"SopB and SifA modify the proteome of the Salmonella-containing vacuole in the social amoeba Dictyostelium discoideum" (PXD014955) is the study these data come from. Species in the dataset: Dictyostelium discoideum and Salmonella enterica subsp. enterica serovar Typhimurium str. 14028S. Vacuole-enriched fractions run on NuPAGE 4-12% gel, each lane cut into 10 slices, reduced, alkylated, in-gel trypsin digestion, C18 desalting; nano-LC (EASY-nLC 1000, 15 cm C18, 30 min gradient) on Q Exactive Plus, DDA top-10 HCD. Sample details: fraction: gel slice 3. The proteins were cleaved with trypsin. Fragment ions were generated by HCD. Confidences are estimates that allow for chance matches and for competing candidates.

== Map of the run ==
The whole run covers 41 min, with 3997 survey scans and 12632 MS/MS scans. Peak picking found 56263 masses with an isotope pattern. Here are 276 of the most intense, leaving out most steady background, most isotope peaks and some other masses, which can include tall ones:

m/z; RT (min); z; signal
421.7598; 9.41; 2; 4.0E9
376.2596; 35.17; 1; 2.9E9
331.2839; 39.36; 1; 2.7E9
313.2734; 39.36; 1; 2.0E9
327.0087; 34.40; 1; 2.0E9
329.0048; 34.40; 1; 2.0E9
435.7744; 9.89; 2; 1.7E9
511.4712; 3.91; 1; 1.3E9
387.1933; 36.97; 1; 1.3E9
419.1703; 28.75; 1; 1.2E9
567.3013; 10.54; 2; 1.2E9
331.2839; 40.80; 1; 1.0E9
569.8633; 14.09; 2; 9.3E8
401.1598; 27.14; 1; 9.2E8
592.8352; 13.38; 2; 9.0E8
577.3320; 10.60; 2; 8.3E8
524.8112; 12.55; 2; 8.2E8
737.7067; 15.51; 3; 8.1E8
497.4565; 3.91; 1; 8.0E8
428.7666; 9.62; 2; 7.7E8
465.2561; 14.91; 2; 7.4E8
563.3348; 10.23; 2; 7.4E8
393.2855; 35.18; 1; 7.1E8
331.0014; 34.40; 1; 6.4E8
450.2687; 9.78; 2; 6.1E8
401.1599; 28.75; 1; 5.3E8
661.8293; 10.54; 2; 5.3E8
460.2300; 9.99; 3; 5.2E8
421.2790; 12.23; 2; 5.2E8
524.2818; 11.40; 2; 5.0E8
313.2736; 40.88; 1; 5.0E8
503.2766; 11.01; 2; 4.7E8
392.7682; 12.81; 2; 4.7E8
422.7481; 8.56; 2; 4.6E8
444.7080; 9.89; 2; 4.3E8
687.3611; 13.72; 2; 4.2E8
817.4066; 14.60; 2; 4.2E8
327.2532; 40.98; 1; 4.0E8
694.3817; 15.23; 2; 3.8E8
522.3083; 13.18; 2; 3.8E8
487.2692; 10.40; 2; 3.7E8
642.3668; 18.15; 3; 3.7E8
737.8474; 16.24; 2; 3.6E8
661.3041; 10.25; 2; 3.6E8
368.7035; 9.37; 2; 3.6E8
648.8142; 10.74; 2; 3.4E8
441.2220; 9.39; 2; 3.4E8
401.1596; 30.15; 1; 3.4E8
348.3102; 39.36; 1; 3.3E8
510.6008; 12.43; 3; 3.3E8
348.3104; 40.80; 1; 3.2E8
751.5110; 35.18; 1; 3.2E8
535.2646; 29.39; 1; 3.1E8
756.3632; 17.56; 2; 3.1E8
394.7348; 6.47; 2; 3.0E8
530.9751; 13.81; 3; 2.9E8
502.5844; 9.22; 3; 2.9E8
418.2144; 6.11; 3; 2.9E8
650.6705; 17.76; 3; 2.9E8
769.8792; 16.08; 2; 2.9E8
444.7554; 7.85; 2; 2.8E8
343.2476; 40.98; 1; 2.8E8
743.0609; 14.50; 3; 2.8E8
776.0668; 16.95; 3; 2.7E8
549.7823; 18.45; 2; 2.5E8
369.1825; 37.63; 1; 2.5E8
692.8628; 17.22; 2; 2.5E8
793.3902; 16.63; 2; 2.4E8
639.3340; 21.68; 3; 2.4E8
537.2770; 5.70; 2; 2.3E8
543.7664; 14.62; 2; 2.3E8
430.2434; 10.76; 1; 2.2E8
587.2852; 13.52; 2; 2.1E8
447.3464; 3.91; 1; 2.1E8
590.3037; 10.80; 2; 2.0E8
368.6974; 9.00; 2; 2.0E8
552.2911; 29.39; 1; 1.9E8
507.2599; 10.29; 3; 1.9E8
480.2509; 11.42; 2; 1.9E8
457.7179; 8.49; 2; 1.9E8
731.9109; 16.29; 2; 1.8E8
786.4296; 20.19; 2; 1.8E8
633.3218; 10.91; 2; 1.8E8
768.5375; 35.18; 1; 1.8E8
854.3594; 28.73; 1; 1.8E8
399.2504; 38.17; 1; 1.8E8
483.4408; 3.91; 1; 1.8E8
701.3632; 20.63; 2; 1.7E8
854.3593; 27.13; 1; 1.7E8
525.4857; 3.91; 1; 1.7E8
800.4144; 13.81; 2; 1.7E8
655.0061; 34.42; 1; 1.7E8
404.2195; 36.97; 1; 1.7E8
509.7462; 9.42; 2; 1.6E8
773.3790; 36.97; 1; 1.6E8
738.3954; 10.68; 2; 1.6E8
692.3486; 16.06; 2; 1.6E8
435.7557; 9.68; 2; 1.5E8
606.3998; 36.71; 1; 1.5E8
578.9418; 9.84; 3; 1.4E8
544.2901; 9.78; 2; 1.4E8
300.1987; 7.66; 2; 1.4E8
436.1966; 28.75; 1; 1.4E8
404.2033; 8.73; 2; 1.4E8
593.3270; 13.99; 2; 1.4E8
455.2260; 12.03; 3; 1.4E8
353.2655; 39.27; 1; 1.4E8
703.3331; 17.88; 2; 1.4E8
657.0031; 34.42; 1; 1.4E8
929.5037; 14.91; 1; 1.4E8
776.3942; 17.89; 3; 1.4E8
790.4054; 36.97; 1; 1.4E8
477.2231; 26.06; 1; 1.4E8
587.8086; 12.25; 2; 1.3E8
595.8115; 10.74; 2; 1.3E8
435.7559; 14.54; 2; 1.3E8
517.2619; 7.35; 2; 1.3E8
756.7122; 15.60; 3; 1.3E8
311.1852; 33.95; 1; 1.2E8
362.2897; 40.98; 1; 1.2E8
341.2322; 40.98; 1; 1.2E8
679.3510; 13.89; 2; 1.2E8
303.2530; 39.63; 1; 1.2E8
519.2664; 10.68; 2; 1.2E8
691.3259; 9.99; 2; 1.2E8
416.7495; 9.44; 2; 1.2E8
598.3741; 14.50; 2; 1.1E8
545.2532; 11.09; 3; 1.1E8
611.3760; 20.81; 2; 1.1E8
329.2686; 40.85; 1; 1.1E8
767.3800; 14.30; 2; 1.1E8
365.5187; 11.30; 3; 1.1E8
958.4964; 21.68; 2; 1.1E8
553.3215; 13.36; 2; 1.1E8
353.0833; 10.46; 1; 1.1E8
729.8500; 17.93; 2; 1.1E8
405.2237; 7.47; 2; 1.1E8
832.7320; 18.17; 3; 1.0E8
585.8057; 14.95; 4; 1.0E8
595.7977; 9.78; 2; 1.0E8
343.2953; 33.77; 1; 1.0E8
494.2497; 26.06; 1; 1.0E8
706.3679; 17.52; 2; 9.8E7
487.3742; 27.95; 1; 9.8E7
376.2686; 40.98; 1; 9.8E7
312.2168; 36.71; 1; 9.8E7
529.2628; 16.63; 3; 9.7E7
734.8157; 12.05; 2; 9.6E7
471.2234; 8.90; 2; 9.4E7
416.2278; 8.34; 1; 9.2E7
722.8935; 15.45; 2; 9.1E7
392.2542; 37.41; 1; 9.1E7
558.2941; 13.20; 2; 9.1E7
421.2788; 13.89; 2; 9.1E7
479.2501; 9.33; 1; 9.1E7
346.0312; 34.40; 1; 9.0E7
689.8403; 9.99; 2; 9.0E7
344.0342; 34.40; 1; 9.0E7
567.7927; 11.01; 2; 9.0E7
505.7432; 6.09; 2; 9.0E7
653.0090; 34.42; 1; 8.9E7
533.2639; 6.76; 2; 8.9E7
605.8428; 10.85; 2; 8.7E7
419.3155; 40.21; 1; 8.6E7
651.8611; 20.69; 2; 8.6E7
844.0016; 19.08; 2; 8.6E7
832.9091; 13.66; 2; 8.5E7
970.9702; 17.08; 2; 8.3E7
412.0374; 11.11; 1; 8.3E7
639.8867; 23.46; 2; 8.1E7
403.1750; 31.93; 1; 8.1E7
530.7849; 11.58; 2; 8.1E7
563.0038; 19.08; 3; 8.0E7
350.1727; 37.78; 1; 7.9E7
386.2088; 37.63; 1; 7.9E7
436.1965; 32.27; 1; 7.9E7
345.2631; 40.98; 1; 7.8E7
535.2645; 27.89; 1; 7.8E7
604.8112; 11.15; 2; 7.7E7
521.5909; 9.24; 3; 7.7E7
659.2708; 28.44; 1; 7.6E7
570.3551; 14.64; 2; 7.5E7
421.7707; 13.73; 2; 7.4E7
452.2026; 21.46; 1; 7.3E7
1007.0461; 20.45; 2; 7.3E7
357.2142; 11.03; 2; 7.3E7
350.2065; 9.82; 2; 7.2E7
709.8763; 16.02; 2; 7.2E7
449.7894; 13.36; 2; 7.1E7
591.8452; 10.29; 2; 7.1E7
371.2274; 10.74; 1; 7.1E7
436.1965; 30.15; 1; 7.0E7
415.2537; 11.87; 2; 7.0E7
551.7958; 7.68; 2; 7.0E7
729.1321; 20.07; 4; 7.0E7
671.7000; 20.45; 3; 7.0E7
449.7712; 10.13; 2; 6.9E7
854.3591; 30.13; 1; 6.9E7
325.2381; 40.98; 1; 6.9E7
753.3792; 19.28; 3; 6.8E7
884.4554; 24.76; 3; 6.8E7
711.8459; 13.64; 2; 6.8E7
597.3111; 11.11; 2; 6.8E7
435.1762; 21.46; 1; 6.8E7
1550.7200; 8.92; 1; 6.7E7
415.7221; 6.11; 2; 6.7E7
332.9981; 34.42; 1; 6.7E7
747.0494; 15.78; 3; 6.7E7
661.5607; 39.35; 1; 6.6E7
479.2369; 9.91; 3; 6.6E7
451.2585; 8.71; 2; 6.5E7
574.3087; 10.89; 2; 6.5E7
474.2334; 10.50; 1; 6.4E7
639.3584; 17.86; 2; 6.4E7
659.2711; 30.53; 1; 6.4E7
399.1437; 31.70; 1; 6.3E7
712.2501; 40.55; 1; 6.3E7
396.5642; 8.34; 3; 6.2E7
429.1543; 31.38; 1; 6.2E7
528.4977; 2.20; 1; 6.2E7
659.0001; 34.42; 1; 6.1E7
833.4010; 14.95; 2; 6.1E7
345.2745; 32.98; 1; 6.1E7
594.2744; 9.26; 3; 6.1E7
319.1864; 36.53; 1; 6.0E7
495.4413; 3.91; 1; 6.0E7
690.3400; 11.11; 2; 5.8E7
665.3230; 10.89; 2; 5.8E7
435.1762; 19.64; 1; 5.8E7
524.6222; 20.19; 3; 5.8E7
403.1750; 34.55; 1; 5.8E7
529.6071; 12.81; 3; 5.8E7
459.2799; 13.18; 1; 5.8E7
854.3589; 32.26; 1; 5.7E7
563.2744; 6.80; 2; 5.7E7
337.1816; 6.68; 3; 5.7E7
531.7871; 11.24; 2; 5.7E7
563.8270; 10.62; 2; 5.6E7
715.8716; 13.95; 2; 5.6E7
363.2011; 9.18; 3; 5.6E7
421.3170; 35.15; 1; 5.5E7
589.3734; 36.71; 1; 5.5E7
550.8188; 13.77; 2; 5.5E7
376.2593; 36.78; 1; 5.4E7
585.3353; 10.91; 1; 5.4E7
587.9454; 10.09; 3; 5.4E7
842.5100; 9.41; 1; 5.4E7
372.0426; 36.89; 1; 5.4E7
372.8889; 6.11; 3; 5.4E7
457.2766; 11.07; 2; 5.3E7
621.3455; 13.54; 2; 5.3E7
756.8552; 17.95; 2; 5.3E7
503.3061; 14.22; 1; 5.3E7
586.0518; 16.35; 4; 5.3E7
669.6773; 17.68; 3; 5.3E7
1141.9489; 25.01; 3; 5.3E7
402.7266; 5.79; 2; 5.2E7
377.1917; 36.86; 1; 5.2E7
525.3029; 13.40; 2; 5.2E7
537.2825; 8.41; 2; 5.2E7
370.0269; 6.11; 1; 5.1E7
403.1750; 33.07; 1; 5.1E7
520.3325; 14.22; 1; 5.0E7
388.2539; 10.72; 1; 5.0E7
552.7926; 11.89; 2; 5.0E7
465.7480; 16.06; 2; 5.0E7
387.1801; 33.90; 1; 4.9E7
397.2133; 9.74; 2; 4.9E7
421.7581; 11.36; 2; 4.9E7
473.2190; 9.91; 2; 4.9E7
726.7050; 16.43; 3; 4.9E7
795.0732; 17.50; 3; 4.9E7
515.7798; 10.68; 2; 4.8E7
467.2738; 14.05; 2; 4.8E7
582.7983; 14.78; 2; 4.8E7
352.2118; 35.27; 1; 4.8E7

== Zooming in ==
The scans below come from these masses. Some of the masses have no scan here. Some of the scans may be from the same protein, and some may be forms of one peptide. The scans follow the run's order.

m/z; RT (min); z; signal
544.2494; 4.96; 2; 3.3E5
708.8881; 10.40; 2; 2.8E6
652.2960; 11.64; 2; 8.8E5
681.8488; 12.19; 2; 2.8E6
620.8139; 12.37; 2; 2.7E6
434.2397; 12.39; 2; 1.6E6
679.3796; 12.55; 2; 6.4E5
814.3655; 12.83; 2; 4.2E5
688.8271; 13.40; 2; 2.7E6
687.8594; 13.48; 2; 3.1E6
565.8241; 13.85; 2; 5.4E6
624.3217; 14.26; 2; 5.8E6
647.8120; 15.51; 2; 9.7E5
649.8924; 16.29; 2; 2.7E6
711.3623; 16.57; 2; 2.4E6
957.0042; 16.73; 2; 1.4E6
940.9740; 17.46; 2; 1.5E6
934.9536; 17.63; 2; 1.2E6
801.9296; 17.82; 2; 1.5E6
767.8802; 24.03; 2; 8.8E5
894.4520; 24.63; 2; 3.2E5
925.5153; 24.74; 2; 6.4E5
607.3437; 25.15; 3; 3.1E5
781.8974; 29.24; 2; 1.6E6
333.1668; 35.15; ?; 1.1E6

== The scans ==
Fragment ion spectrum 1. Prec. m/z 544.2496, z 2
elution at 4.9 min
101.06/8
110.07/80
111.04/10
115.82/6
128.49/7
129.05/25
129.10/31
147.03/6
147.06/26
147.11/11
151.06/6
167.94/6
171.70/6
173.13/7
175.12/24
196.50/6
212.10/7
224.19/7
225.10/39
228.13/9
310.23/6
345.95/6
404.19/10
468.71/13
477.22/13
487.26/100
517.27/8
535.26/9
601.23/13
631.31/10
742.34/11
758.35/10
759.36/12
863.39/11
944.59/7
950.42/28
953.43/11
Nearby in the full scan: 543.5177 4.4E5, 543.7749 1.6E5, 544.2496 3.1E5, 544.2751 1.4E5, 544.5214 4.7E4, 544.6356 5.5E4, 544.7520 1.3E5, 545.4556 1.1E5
Peak labels:
y4	487.26
H immonium	110.07
b2	225.10
y8	950.42
y1	175.12
b5	601.23
y7	863.39
Peptide matches: {"HSNFDPSQR": "70%"}
Protein: Argonaut-like protein (agnB, Q54G64), if the peptide is right

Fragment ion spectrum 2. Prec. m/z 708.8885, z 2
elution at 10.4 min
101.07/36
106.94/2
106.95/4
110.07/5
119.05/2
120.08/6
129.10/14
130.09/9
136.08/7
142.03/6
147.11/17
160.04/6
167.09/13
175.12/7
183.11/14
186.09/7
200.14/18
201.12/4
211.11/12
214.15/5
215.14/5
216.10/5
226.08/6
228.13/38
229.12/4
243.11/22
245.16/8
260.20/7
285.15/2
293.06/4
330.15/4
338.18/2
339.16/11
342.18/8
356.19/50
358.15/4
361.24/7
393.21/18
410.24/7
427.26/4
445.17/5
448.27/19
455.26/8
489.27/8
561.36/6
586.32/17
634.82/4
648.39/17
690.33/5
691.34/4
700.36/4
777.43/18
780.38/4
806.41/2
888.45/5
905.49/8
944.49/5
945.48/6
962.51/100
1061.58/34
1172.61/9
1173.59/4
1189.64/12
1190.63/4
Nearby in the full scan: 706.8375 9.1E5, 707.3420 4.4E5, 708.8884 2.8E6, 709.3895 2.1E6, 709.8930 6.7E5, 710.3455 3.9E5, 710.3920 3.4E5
Peak labels:
y9	962.51
b3	356.19
b2	228.13
Q immonium	101.07
y10	1061.58
int NQ	243.11
y4	448.27
a2	200.14
y7	777.43
y11-H2O++	586.32
y1	147.11
y6	648.39
y1-H2O	129.10
int SL-H2O	183.11
b2-NH3	211.11
y11	1189.64
b3-NH3	339.16
y11-NH3	1172.61
y1-NH3	130.09
b4	455.26
y8	905.49
int NQV	342.18
y2	260.20
y3	361.24
int GQ	186.09
y9-NH3	945.48
y5	561.36
int TI	215.14
int SL	201.12
a4	427.26
b3-H2O	338.18
int QVG	285.15
Peptide matches: {"LNQVGQESLSTIK": "99%"}
Protein: RhoGEF domain-containing protein (xacC, Q54ND2)

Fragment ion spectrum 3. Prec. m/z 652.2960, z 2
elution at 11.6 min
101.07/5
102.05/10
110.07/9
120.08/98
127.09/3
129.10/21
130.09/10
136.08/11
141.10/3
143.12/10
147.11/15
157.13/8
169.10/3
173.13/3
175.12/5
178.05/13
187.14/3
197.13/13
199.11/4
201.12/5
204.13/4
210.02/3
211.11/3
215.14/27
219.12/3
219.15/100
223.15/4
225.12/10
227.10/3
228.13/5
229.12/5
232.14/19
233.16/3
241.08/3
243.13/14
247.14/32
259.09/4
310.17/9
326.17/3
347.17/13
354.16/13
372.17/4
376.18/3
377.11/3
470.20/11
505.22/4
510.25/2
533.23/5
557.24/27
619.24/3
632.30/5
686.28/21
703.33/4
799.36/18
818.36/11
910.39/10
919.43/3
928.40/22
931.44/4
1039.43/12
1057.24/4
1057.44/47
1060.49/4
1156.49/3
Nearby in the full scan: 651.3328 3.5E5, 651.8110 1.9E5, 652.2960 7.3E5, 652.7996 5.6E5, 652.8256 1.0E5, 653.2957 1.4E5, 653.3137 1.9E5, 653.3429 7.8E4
Peak labels:
a2	219.15
F immonium	120.08
y8	1057.44
b2	247.14
y4	557.24
int EL-CO	215.14
y7	928.40
y1-H2O	129.10
y5	686.28
y6	799.36
y1	147.11
int EL	243.13
int EEL-H2O	354.16
y8-H2O	1039.43
Y immonium	136.08
y3	470.20
int EL-H2O	225.12
E immonium	102.05
y7-H2O	910.39
y1-NH3	130.09
y2	310.17
int VE-CO	201.12
int VE	229.12
int EEL	372.17
b4	505.22
int EE	259.09
int EE-H2O	241.08
int ESC[+57.0215]	377.11
b3	376.18
int VE-H2O	211.11
Peptide matches: {"FVEELESC[+57.0215]YK": "99%"}
Protein: RhoGEF domain-containing protein (xacC, Q54ND2)

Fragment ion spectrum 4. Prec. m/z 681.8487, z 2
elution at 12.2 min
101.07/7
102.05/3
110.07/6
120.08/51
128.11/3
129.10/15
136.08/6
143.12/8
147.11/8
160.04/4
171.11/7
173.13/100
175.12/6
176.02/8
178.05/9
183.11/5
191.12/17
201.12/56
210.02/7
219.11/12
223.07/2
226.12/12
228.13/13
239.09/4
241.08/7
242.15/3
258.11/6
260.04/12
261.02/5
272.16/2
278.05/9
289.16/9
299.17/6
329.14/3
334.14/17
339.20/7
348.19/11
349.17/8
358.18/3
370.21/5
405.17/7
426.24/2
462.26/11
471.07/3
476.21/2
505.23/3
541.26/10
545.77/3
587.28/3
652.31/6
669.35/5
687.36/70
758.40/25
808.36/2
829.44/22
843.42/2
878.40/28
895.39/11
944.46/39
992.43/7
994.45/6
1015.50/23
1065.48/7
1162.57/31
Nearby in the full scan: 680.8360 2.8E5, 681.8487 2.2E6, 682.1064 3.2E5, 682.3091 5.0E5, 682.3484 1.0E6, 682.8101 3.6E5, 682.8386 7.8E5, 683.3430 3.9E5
Peak labels:
a2	173.13
y6	687.36
b2	201.12
F immonium	120.08
y9	944.46
y11	1162.57
y7	758.40
y10	1015.50
y8	829.44
int FAD	334.14
int FA-CO	191.12
y1-H2O	129.10
int FA	219.11
int PQ	226.12
b3	348.19
y4	462.26
int PQLSD	541.26
y1	147.11
y3	349.17
int PQL	339.20
Q immonium	101.07
int FADA	405.17
int ADA	258.11
y6-H2O	669.35
b2-H2O	183.11
int ADAA	329.14
int QL	242.15
b6-H2O	587.28
int PQLS	426.24
Peptide matches: {"TVFADAAPQLSDK": "99%"}
Protein: Argonaut-like protein (agnB, Q54G64)
Likely interfering peptide: GAVAAVSFDDFHK (2+, m/z 682.34): b3 228.13, b4 299.17, b5 370.21, y6 808.36, y7 895.39

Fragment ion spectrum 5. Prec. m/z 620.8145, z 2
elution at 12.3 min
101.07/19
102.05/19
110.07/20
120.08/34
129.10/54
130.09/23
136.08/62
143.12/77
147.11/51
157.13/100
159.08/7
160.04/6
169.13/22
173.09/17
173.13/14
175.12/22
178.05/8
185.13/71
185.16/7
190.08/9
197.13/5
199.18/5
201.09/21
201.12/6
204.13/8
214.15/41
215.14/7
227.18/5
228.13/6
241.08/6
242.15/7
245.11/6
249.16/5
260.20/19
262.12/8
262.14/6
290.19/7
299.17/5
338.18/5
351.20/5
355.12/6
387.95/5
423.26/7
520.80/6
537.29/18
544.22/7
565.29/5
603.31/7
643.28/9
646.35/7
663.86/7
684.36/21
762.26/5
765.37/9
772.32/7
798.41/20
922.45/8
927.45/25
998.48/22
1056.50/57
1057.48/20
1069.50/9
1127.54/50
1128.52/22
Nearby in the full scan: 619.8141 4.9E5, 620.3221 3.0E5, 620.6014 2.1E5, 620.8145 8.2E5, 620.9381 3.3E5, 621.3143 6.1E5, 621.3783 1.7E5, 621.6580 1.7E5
Peak labels:
a2	157.13
b2	185.13
Y immonium	136.08
y8	1056.50
y1-H2O	129.10
y1	147.11
y9	1127.54
F immonium	120.08
y7	927.45
y1-NH3	130.09
int AE	201.09
y5	684.36
y6	798.41
y2	260.20
E immonium	102.05
y4	537.29
int AE-CO	173.09
int NF	262.12
y3	423.26
Peptide matches: {"IAEENFNYLK": "99%"}
Protein: RhoGEF domain-containing protein (xacC, Q54ND2)

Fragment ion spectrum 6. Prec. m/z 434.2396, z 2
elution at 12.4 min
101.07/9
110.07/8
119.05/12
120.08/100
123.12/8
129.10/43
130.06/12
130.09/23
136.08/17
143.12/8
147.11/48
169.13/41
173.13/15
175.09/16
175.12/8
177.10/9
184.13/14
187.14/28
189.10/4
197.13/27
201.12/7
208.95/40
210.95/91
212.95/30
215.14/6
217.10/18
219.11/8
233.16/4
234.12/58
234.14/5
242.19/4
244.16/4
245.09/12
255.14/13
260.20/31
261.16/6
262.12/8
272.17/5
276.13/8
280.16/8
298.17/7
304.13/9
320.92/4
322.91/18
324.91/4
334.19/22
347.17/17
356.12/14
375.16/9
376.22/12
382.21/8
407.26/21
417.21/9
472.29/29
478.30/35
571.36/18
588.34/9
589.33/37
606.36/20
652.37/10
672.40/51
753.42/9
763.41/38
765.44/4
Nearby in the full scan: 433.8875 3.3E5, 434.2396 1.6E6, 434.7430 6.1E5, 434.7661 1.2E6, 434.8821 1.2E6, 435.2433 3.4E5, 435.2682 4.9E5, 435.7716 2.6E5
Peak labels:
F immonium	120.08
a2	234.12
y1	147.11
y1-H2O	129.10
y5-NH3	589.33
y4	478.30
y2	260.20
y1-NH3	130.09
y3	407.26
y5	606.36
b2-NH3	245.09
Q immonium	101.07
y6	753.42
b2	262.12
y2-H2O	242.19
Peptide matches: {"NFQAFLK": "99%"}
Protein: RhoGEF domain-containing protein (xacC, Q54ND2)

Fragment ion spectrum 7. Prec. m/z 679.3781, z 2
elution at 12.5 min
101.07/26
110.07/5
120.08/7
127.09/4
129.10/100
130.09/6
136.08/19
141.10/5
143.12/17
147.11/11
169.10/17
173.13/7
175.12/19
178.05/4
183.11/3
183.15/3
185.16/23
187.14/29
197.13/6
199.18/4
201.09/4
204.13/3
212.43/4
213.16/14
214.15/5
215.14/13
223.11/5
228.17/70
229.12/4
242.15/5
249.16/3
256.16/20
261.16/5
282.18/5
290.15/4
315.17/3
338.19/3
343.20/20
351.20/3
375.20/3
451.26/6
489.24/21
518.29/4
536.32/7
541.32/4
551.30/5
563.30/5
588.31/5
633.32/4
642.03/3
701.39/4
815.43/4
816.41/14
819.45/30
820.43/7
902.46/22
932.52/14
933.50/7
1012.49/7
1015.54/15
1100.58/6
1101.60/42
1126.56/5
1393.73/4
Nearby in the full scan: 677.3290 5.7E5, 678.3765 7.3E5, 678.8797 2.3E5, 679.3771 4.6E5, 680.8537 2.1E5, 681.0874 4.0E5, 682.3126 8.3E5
Peak labels:
y1-H2O	129.10
a2	187.14
Q immonium	101.07
y8	902.46
y4	489.24
b3	343.20
y9	1015.54
b2	215.14
y1	147.11
y1-NH3	130.09
b2-H2O	197.13
y10-H2O++	563.30
y5	588.31
y2	261.16
y6	701.39
y7	815.43
y3	375.20
y6++	351.20
int ISN	315.17
Peptide matches: {"TLQISNLVNNNK": "99%"}
Protein: Protein tirA (tirA, Q54HT1)

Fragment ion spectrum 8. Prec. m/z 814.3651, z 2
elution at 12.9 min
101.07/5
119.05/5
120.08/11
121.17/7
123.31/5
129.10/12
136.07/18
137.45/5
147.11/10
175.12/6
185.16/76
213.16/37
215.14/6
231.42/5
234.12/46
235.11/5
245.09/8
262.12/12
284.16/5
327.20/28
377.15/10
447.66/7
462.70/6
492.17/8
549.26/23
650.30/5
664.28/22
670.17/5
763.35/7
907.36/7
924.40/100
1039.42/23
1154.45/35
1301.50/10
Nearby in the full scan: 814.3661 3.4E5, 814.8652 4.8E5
Peak labels:
y8	924.40
a2	185.16
int NF-CO	234.12
b2	213.16
y10	1154.45
b3	327.20
y5	549.26
y9	1039.42
y6	664.28
Y immonium	136.07
int NF	262.12
y1-H2O	129.10
F immonium	120.08
int NFD	377.15
y1	147.11
int NFDD	492.17
y8-NH3	907.36
y8++	462.70
Peptide matches: {"LVNFDDPYDSNSNK": "99%"}
Protein: Protein tirA (tirA, Q54HT1)

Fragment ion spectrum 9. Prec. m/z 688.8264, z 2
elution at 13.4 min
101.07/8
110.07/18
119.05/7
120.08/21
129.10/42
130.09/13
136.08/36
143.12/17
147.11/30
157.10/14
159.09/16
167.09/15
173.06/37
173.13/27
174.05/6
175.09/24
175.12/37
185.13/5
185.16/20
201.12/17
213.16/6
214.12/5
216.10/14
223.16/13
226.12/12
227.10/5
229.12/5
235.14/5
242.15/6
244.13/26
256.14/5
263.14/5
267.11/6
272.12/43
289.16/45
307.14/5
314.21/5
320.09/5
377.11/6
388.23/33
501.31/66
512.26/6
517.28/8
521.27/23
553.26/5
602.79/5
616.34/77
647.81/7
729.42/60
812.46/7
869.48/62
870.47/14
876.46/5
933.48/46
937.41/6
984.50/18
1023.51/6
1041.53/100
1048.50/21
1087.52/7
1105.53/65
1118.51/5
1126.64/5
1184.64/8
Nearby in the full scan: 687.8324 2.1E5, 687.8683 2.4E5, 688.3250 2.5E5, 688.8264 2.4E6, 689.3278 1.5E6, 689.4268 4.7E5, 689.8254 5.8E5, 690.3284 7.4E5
Peak labels:
y10-CH4SO	1041.53
y5	616.34
y4	501.31
y10	1105.53
y8-CH4SO	869.48
y6	729.42
y8	933.48
y2	289.16
b3	272.12
int GV-CO	129.10
y1	175.12
b2	173.06
y3	388.23
a3	244.13
y10-CH4SO++	521.27
y9	1048.50
int LV-CO	185.16
int LD-CO	201.12
int GV	157.10
y10-H2O	1087.52
y7-CH4SO	812.46
int GDGM[+15.9949]	377.11
int LV	213.16
y7	876.46
int DGM[+15.9949]	320.09
y11++	602.79
int VN	214.12
int LD	229.12
y10++	553.26
Peptide matches: {"DGVGDGM[+15.9949]LDLVNR": "99%"}
Protein: Argonaut-like protein (agnB, Q54G64)

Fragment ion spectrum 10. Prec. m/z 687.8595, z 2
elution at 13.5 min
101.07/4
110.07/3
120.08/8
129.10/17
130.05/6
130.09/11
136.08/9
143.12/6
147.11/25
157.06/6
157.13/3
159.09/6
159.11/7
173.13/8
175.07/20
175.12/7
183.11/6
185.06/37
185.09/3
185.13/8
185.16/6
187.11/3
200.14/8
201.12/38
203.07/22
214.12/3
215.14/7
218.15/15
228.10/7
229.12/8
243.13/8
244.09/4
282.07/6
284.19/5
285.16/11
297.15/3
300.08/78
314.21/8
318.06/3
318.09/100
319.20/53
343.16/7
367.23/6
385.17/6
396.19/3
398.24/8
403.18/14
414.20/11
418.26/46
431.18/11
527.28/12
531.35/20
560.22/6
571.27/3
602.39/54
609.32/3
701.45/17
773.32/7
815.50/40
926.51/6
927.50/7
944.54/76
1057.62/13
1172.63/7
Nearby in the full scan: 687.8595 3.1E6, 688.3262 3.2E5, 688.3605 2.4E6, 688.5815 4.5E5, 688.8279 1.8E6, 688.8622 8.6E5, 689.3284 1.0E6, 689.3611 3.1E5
Peak labels:
b3	318.09
b3-H2O	300.08
y9	944.54
y6	602.39
y3	319.20
y4	418.26
y8	815.50
y2-NH3	201.12
b2-H2O	185.06
y1	147.11
b2	203.07
a2	175.07
y5	531.35
y1-H2O	129.10
y7	701.45
y2	218.15
a4	403.18
y10	1057.62
int NVA	285.16
int ENVA	414.20
b4	431.18
y1-NH3	130.09
int NVAI	398.24
int IE	243.13
int AI	185.13
int DI	229.12
y2-H2O	200.14
int IVT	314.21
int ENV	343.16
int IE-CO	215.14
b7	773.32
b5	560.22
int VAI	284.19
int EN	244.09
int AI-CO	157.13
int NV	214.12
Peptide matches: {"DSDIENVAIVTAK": "99%"}
Protein: Argonaut-like protein (agnB, Q54G64)

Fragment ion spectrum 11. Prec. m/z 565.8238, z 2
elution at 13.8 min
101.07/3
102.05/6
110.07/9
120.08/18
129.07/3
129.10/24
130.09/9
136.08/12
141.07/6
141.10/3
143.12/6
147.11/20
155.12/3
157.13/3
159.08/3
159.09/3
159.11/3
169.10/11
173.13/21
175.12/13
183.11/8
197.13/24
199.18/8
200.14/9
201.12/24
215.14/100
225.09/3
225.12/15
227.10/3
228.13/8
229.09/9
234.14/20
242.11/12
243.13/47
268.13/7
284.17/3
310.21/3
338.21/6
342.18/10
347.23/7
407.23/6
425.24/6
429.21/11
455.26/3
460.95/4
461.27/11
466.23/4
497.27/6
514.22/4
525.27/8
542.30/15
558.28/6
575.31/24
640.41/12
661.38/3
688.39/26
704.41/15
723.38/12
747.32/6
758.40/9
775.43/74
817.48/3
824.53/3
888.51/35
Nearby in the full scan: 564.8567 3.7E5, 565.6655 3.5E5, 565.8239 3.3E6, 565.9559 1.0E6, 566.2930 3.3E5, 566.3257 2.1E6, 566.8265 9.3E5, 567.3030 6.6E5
Peak labels:
a2	215.14
y7	775.43
b2	243.13
y8	888.51
y6	688.39
y1-H2O	129.10
y5	575.31
int LS	201.12
int LS-CO	173.13
y1	147.11
y2	234.14
b2-H2O	225.12
y4	461.27
int SLNN	429.21
int LNN	342.18
int NN	229.09
int LN-CO	200.14
y7-NH3	758.40
y1-NH3	130.09
int LS-H2O	183.11
int LN	228.13
y3	347.23
y5-NH3	558.28
a1	102.05
b4-H2O	425.24
b3-H2O	338.21
int LNNI	455.26
Peptide matches: {"ELLSLNNISK": "99%"}
Protein: Argonaut-like protein (agnB, Q54G64)

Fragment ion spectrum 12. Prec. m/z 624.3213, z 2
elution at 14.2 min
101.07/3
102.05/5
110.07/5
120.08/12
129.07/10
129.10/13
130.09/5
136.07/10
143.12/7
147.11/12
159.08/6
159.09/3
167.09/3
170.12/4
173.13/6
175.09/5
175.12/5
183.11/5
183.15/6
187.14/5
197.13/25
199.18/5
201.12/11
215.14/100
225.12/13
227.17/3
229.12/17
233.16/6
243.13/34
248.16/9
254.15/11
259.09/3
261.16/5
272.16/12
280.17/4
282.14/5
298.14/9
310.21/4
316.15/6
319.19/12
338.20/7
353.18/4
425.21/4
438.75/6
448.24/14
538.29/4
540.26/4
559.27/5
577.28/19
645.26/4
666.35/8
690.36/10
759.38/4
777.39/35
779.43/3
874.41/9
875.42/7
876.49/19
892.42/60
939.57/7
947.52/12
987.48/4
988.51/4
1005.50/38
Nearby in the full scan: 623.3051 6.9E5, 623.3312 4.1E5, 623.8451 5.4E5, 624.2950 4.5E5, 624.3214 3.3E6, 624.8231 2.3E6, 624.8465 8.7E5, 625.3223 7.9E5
Peak labels:
a2	215.14
y8	892.42
y9	1005.50
y7	777.39
b2	243.13
y5	577.28
int ID	229.12
y4	448.24
b2-H2O	225.12
y1-H2O	129.10
y3	319.19
y1	147.11
int SL	201.12
y6	690.36
y8-H2O	874.41
int IDS-H2O	298.14
y2	248.16
b3-H2O	338.20
int IDS	316.15
int SL-CO	173.13
y5-H2O	559.27
a1	102.05
int II-CO	199.18
int SL-H2O	183.11
y1-NH3	130.09
b5-H2O	540.26
y7-H2O	759.38
int EE	259.09
int II	227.17
Peptide matches: {"EIIDSLEEATK": "99%"}
Protein: Argonaut-like protein (agnB, Q54G64)

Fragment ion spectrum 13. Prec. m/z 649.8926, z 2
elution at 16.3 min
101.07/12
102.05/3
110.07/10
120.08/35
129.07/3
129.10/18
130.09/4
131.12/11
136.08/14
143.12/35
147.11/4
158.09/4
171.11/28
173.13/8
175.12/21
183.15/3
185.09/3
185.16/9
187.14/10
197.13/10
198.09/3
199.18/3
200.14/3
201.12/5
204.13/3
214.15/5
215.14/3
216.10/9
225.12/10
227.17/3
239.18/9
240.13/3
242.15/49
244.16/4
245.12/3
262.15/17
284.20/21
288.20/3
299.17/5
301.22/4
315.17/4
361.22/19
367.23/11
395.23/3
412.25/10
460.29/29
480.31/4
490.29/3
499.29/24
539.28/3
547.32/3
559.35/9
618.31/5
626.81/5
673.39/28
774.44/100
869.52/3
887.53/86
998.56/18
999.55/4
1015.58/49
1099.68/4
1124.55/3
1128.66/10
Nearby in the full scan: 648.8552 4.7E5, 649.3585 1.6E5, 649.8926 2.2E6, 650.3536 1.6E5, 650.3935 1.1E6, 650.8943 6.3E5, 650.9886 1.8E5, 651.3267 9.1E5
Peak labels:
y7	774.44
y8	887.53
y9	1015.58
int IQ	242.15
a2	143.12
y4	460.29
y6	673.39
b2	171.11
y9-H2O++	499.29
y1	175.12
b3	284.20
y3	361.22
y9-NH3	998.56
y2	262.15
Q immonium	101.07
int LT-CO	187.14
b4	412.25
int LT-H2O	197.13
int TN	216.10
y5	559.35
int IQ-CO	214.15
int TNV	315.17
y1-NH3	158.09
b4-NH3	395.23
int II-CO	199.18
int LT	215.14
y8-H2O	869.52
int TN-H2O	198.09
y2-NH3	245.12
int II	227.17
Peptide matches: {"GIIQLTNVVVSR": "99%"}
Protein: RhoGEF domain-containing protein (xacC, Q54ND2)

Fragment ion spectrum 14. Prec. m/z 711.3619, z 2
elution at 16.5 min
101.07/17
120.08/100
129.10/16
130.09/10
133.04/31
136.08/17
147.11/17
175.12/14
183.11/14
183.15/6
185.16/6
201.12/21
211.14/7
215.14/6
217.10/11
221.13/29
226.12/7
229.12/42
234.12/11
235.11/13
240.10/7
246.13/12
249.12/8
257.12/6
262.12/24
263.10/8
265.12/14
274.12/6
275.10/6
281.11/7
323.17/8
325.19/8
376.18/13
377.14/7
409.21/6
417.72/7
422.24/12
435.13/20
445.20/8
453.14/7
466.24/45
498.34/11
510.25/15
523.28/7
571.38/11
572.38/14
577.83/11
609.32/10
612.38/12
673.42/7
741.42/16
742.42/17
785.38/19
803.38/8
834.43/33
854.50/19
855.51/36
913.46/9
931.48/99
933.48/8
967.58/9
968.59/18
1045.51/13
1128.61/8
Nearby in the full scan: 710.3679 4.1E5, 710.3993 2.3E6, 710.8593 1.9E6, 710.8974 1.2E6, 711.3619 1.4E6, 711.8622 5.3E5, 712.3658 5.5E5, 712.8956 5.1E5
Peak labels:
F immonium	120.08
y8	931.48
y8++	466.24
b2	229.12
y7	834.43
int TF-CO	221.13
int FN	262.12
a2	201.12
y1	147.11
Q immonium	101.07
y1-H2O	129.10
y4	510.25
b3	376.18
int DF-CO	235.11
int PPQV	422.24
int FN-CO	234.12
y1-NH3	130.09
y5	609.32
int TF	249.12
int PPQ	323.17
int PQV	325.19
int DF	263.10
int PQ	226.12
y7++	417.72
int DFN	377.14
y3	409.21
Peptide matches: {"IDFNPPQVTFDK as its M+1 isotope": "99%"}
Protein: Argonaut-like protein (agnB, Q54G64)

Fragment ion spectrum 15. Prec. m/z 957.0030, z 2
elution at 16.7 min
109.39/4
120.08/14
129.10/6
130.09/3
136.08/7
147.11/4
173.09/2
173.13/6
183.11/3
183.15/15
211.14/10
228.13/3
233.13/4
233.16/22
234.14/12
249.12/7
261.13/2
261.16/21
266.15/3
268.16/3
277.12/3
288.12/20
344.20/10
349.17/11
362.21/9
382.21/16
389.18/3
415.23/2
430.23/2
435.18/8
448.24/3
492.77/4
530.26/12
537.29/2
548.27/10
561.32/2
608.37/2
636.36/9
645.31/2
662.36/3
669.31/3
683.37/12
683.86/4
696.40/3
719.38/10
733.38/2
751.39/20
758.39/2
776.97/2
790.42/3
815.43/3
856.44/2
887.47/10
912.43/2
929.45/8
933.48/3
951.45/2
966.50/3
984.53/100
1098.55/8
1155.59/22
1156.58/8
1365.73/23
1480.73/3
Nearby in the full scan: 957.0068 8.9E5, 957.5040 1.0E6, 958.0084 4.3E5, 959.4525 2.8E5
Peak labels:
y10	984.53
y14	1365.73
a2	233.16
y12	1155.59
b2	261.16
int TAD	288.12
int PIGN	382.21
int PI-CO	183.15
F immonium	120.08
y2	234.14
b5-H2O	530.26
y14++	683.37
y3	349.17
int PI	211.14
y7	719.38
y9	887.47
b3-H2O	344.20
b5	548.27
b3	362.21
y11	1098.55
int FTAD	435.18
b9	929.45
int FT	249.12
y1-H2O	129.10
y1	147.11
y10++	492.77
y1-NH3	130.09
int PIG	268.16
y8	790.42
y4	448.24
b8	815.43
int PPA	266.15
y6	662.36
y10-H2O	966.50
y15	1480.73
b4-H2O	415.23
b7	758.39
b6	645.31
b9-NH3	912.43
y5	561.32
y4-H2O	430.23
int TA	173.09
Peptide matches: {"LFTADPIGNPPAGTLVDSK": "99%"}
Protein: Argonaut-like protein (agnB, Q54G64)

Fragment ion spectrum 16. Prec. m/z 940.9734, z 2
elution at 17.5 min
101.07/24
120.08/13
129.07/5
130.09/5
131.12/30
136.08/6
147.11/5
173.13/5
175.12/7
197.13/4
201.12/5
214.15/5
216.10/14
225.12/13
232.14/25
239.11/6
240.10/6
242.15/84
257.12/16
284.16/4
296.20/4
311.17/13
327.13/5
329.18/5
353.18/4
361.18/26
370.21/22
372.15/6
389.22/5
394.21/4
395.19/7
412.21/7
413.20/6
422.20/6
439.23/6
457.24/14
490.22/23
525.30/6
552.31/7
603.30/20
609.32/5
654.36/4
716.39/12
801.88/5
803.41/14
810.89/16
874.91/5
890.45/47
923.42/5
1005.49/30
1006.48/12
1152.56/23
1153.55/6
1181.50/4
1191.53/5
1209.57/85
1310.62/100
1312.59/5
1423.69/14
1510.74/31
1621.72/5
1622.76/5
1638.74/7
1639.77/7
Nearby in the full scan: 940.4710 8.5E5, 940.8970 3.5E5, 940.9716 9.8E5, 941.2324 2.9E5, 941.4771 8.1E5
Peak labels:
y12	1310.62
y11	1209.57
b2	242.15
y8	890.45
y14	1510.74
y9	1005.49
y3	361.18
y2	232.14
Q immonium	101.07
y4	490.22
b3	370.21
y5	603.30
int QQ	257.12
y15-H2O++	810.89
y13	1423.69
b4	457.24
int QS	216.10
F immonium	120.08
int QSL-H2O	311.17
b2-NH3	225.12
y6	716.39
y1	175.12
b5-H2O	552.31
b4-H2O	439.23
int SL	201.12
int SL-CO	173.13
a2	214.15
int QSL	329.18
b3-NH3	353.18
Peptide matches: {"LQQSLTGFDSSLLEEGR as its M+1 isotope": "99%"}
Protein: RhoGEF domain-containing protein (xacC, Q54ND2)

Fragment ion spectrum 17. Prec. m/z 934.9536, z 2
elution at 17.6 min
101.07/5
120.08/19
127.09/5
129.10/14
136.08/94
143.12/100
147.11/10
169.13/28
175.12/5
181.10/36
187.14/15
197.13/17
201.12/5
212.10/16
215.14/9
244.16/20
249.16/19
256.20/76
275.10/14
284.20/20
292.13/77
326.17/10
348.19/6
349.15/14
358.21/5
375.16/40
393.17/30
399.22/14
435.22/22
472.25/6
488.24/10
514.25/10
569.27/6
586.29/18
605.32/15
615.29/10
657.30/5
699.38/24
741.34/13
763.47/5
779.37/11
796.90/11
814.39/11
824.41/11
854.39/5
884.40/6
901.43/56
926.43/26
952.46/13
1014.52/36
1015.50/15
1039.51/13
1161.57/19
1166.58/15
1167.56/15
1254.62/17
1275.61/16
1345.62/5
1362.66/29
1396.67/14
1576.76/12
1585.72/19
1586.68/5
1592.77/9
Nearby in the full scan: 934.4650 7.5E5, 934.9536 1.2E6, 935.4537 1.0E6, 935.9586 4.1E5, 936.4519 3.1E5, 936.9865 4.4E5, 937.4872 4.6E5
Peak labels:
Y immonium	136.08
b2	292.13
y8	901.43
b3-H2O	375.16
y9	1014.52
b3	393.17
y12	1362.66
y6	699.38
y2	244.16
F immonium	120.08
y10	1161.57
y5	586.29
int TL-H2O	197.13
int NP	212.10
y11	1275.61
int TL-CO	187.14
b2-NH3	275.10
int SNF	349.15
y1-H2O	129.10
b12	1396.67
y14	1576.76
y7	814.39
b4-H2O	488.24
y1	147.11
int TL	215.14
y4	472.25
int FIS	348.19
y5-NH3	569.27
y8-NH3	884.40
Q immonium	101.07
b7	854.39
int LS	201.12
y3	358.21
y12-NH3	1345.62
Peptide matches: {"YQTLSNFISDINNNPK as its M+1 isotope": "85%"}
Protein: Argonaut-like protein (agnB, Q54G64)

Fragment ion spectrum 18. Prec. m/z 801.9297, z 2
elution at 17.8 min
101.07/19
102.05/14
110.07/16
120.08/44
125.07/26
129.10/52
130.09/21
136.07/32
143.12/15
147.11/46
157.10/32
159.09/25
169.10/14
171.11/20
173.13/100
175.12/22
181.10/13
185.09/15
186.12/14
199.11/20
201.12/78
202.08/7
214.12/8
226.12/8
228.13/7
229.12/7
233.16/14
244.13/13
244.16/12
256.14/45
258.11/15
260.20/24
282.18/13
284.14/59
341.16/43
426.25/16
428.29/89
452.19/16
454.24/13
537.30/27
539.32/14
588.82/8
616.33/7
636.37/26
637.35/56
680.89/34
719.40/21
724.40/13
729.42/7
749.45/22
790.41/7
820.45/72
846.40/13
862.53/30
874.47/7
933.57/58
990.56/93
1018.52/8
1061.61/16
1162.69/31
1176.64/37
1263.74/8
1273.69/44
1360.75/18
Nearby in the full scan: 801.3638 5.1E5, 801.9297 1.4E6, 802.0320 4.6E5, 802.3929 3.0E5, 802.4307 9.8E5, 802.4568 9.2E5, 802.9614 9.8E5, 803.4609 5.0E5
Peak labels:
a2	173.13
y9	990.56
y4	428.29
b2	201.12
y7	820.45
int PW	284.14
y11++	637.35
y1-H2O	129.10
y1	147.11
int PW-CO	256.14
y11	1273.69
int PWG	341.16
y10	1176.64
Y immonium	136.07
W immonium	159.09
y2	260.20
y6	719.40
y1-NH3	130.09
int GI	171.11
Q immonium	101.07
int GI-CO	143.12
E immonium	102.05
y5-NH3	539.32
int PA	169.10
int PWGI	454.24
int PAL	282.18
y10++	588.82
int QP	226.12
Peptide matches: {"SLEPWGITYQPALK": "99%"}
Protein: Argonaut-like protein (agnB, Q54G64)
Likely interfering peptide: GVSPTTQALIVNYLK (2+, m/z 802.46): b2 157.10, b3 244.13, y4 537.30, y5 636.37, y6 749.45, y7 862.53, y8 933.57, y10 1162.69

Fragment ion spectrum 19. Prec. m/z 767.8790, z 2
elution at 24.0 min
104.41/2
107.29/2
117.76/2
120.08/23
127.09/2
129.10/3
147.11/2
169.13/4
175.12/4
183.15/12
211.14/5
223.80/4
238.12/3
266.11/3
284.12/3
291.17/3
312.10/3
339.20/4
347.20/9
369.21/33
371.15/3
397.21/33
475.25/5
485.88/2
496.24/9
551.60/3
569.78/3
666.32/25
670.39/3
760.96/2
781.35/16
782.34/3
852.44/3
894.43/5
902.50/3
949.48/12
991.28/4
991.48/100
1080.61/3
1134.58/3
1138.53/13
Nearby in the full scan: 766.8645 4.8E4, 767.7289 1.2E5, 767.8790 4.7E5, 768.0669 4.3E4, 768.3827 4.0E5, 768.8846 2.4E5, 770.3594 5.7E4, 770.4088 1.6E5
Peak labels:
y9	991.48
b4	397.21
a4	369.21
y6	666.32
F immonium	120.08
y7	781.35
y10	1138.53
int PI-CO	183.15
y3	347.20
y9++	496.24
int PI	211.14
y8	894.43
y1	175.12
b3-H2O	266.11
b3	284.12
y10++	569.78
Peptide matches: {"[-17.0265]-QTALFPIDFGDATR": "99%"}
Protein: RhoGEF domain-containing protein (xacC, Q54ND2)

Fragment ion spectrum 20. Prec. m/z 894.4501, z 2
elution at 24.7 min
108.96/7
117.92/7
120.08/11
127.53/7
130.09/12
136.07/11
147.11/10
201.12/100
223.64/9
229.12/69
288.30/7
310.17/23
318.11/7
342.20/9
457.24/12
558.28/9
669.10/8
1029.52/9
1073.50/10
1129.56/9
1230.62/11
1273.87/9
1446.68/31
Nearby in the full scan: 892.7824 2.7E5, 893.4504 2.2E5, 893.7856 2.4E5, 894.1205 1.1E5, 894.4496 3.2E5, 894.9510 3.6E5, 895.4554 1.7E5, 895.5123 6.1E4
Peak labels:
a2	201.12
b2	229.12
y12	1446.68
y2	310.17
y3	457.24
y1-NH3	130.09
F immonium	120.08
y10	1230.62
Y immonium	136.07
y1	147.11
b3	342.20
y9	1129.56
b5	558.28
Peptide matches: {"DIIDTTTSLEELFYK": "99%"}
Protein: Uncharacterized protein (DDB_G0280283, Q54VK4)

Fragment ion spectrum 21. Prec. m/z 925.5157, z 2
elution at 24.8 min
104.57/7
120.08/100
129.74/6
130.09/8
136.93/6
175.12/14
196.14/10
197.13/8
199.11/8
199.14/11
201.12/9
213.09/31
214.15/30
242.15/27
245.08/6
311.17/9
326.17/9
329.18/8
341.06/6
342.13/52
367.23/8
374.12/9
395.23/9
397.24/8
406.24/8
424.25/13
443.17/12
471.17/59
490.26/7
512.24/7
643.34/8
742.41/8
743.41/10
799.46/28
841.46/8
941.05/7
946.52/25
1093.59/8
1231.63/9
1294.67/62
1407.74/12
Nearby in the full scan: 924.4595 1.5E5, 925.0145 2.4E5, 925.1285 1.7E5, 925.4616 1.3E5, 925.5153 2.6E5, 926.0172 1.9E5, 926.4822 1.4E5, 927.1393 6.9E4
Peak labels:
F immonium	120.08
y11	1294.67
a2	214.15
y7	799.46
b2	242.15
y8	946.52
y1	175.12
b4-H2O	424.25
y12	1407.74
b3-H2O	311.17
int IS	201.12
b3	329.18
y9	1093.59
y4	490.26
Peptide matches: {"QISLISNFFPIVISDR as its M+1 isotope": "99%"}
Protein: Argonaut-like protein (agnB, Q54G64)

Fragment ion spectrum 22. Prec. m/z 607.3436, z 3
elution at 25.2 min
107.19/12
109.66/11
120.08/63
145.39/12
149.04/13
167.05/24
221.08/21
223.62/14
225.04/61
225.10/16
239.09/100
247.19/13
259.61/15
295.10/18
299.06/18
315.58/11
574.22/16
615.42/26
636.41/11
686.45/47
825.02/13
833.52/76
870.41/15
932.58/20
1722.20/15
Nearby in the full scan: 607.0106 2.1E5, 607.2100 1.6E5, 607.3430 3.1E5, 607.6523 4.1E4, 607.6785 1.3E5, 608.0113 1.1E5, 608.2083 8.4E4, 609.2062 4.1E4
Peak labels:
y7	833.52
F immonium	120.08
y6	686.45
y5	615.42
y8	932.58
b8-NH3	870.41
Peptide matches: {"M[+15.9949]TPNNISIVFATLLLR as its M+1 isotope": "90%"}
Protein: RhoGEF domain-containing protein (xacC, Q54ND2)

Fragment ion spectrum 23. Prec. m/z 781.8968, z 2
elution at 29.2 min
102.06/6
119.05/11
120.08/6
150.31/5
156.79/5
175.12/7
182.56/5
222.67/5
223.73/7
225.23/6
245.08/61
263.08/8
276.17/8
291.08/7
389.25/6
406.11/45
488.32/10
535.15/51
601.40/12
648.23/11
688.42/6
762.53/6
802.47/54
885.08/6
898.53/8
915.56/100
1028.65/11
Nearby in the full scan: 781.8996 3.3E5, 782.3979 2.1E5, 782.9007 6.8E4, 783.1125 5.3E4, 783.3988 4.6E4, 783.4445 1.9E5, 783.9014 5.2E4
Peak labels:
y8	915.56
int DE	245.08
y7	802.47
b4	535.15
b3	406.11
y5	601.40
b5	648.23
y9	1028.65
y4	488.32
y8-NH3	898.53
y2	276.17
a2	263.08
b2	291.08
y1	175.12
y3	389.25
y6	688.42
F immonium	120.08
E immonium	102.06
Peptide matches: {"C[+39.9949]FDEIINSIVLTR": "75%"}
Protein: Argonaut-like protein (agnB, Q54G64), if the peptide is right

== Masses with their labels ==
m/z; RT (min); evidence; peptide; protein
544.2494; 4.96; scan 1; HSNFDPSQR (uncertain); agnB, if the peptide is right
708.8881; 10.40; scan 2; LNQVGQESLSTIK; xacC
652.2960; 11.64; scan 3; FVEELESC[+57.0215]YK; xacC
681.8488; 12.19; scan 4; TVFADAAPQLSDK; agnB
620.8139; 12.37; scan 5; IAEENFNYLK; xacC
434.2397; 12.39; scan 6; NFQAFLK; xacC
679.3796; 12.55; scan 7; TLQISNLVNNNK; tirA
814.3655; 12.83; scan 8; LVNFDDPYDSNSNK; tirA
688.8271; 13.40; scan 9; DGVGDGM[+15.9949]LDLVNR; agnB
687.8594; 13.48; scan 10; DSDIENVAIVTAK; agnB
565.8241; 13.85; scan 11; ELLSLNNISK; agnB
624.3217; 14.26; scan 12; EIIDSLEEATK; agnB
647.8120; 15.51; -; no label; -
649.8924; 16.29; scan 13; GIIQLTNVVVSR; xacC
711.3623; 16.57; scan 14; IDFNPPQVTFDK as its M+1 isotope; agnB
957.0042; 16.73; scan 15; LFTADPIGNPPAGTLVDSK; agnB
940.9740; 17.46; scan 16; LQQSLTGFDSSLLEEGR as its M+1 isotope; xacC
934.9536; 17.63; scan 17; YQTLSNFISDINNNPK as its M+1 isotope; agnB
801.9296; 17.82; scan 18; SLEPWGITYQPALK; agnB
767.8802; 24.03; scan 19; [-17.0265]-QTALFPIDFGDATR; xacC
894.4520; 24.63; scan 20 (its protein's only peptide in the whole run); DIIDTTTSLEELFYK; Uncharacterized protein (Q54VK4) (rests on one peptide)
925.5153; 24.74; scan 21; QISLISNFFPIVISDR as its M+1 isotope; agnB
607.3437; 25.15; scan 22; M[+15.9949]TPNNISIVFATLLLR as its M+1 isotope; xacC
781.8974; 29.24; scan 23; C[+39.9949]FDEIINSIVLTR (uncertain); agnB, if the peptide is right
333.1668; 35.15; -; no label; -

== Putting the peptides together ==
- Scans 2, 3, 5, 6, 13, 16, 19 and 22: 8 peptides of RhoGEF domain-containing protein (xacC, Q54ND2). These scans cover residues 358-367, 503-515, 665-674, 721-727, 809-825, 866-879, 1114-1129 and 1321-1332 of its 1377 residues.
- Scans 4, 9, 10, 11, 12, 14, 15, 17, 18 and 21: 10 peptides of Argonaut-like protein (agnB, Q54G64). These scans cover residues 160-172, 180-195, 202-213, 220-229, 471-486, 490-503, 709-719, 741-753, 789-807 and 884-896 of its 900 residues. Scans 1 and 23 may belong here too.
- Scans 7 and 8: 2 peptides of Protein tirA (tirA, Q54HT1). These scans cover residues 492-505 and 1325-1336 of its 1336 residues.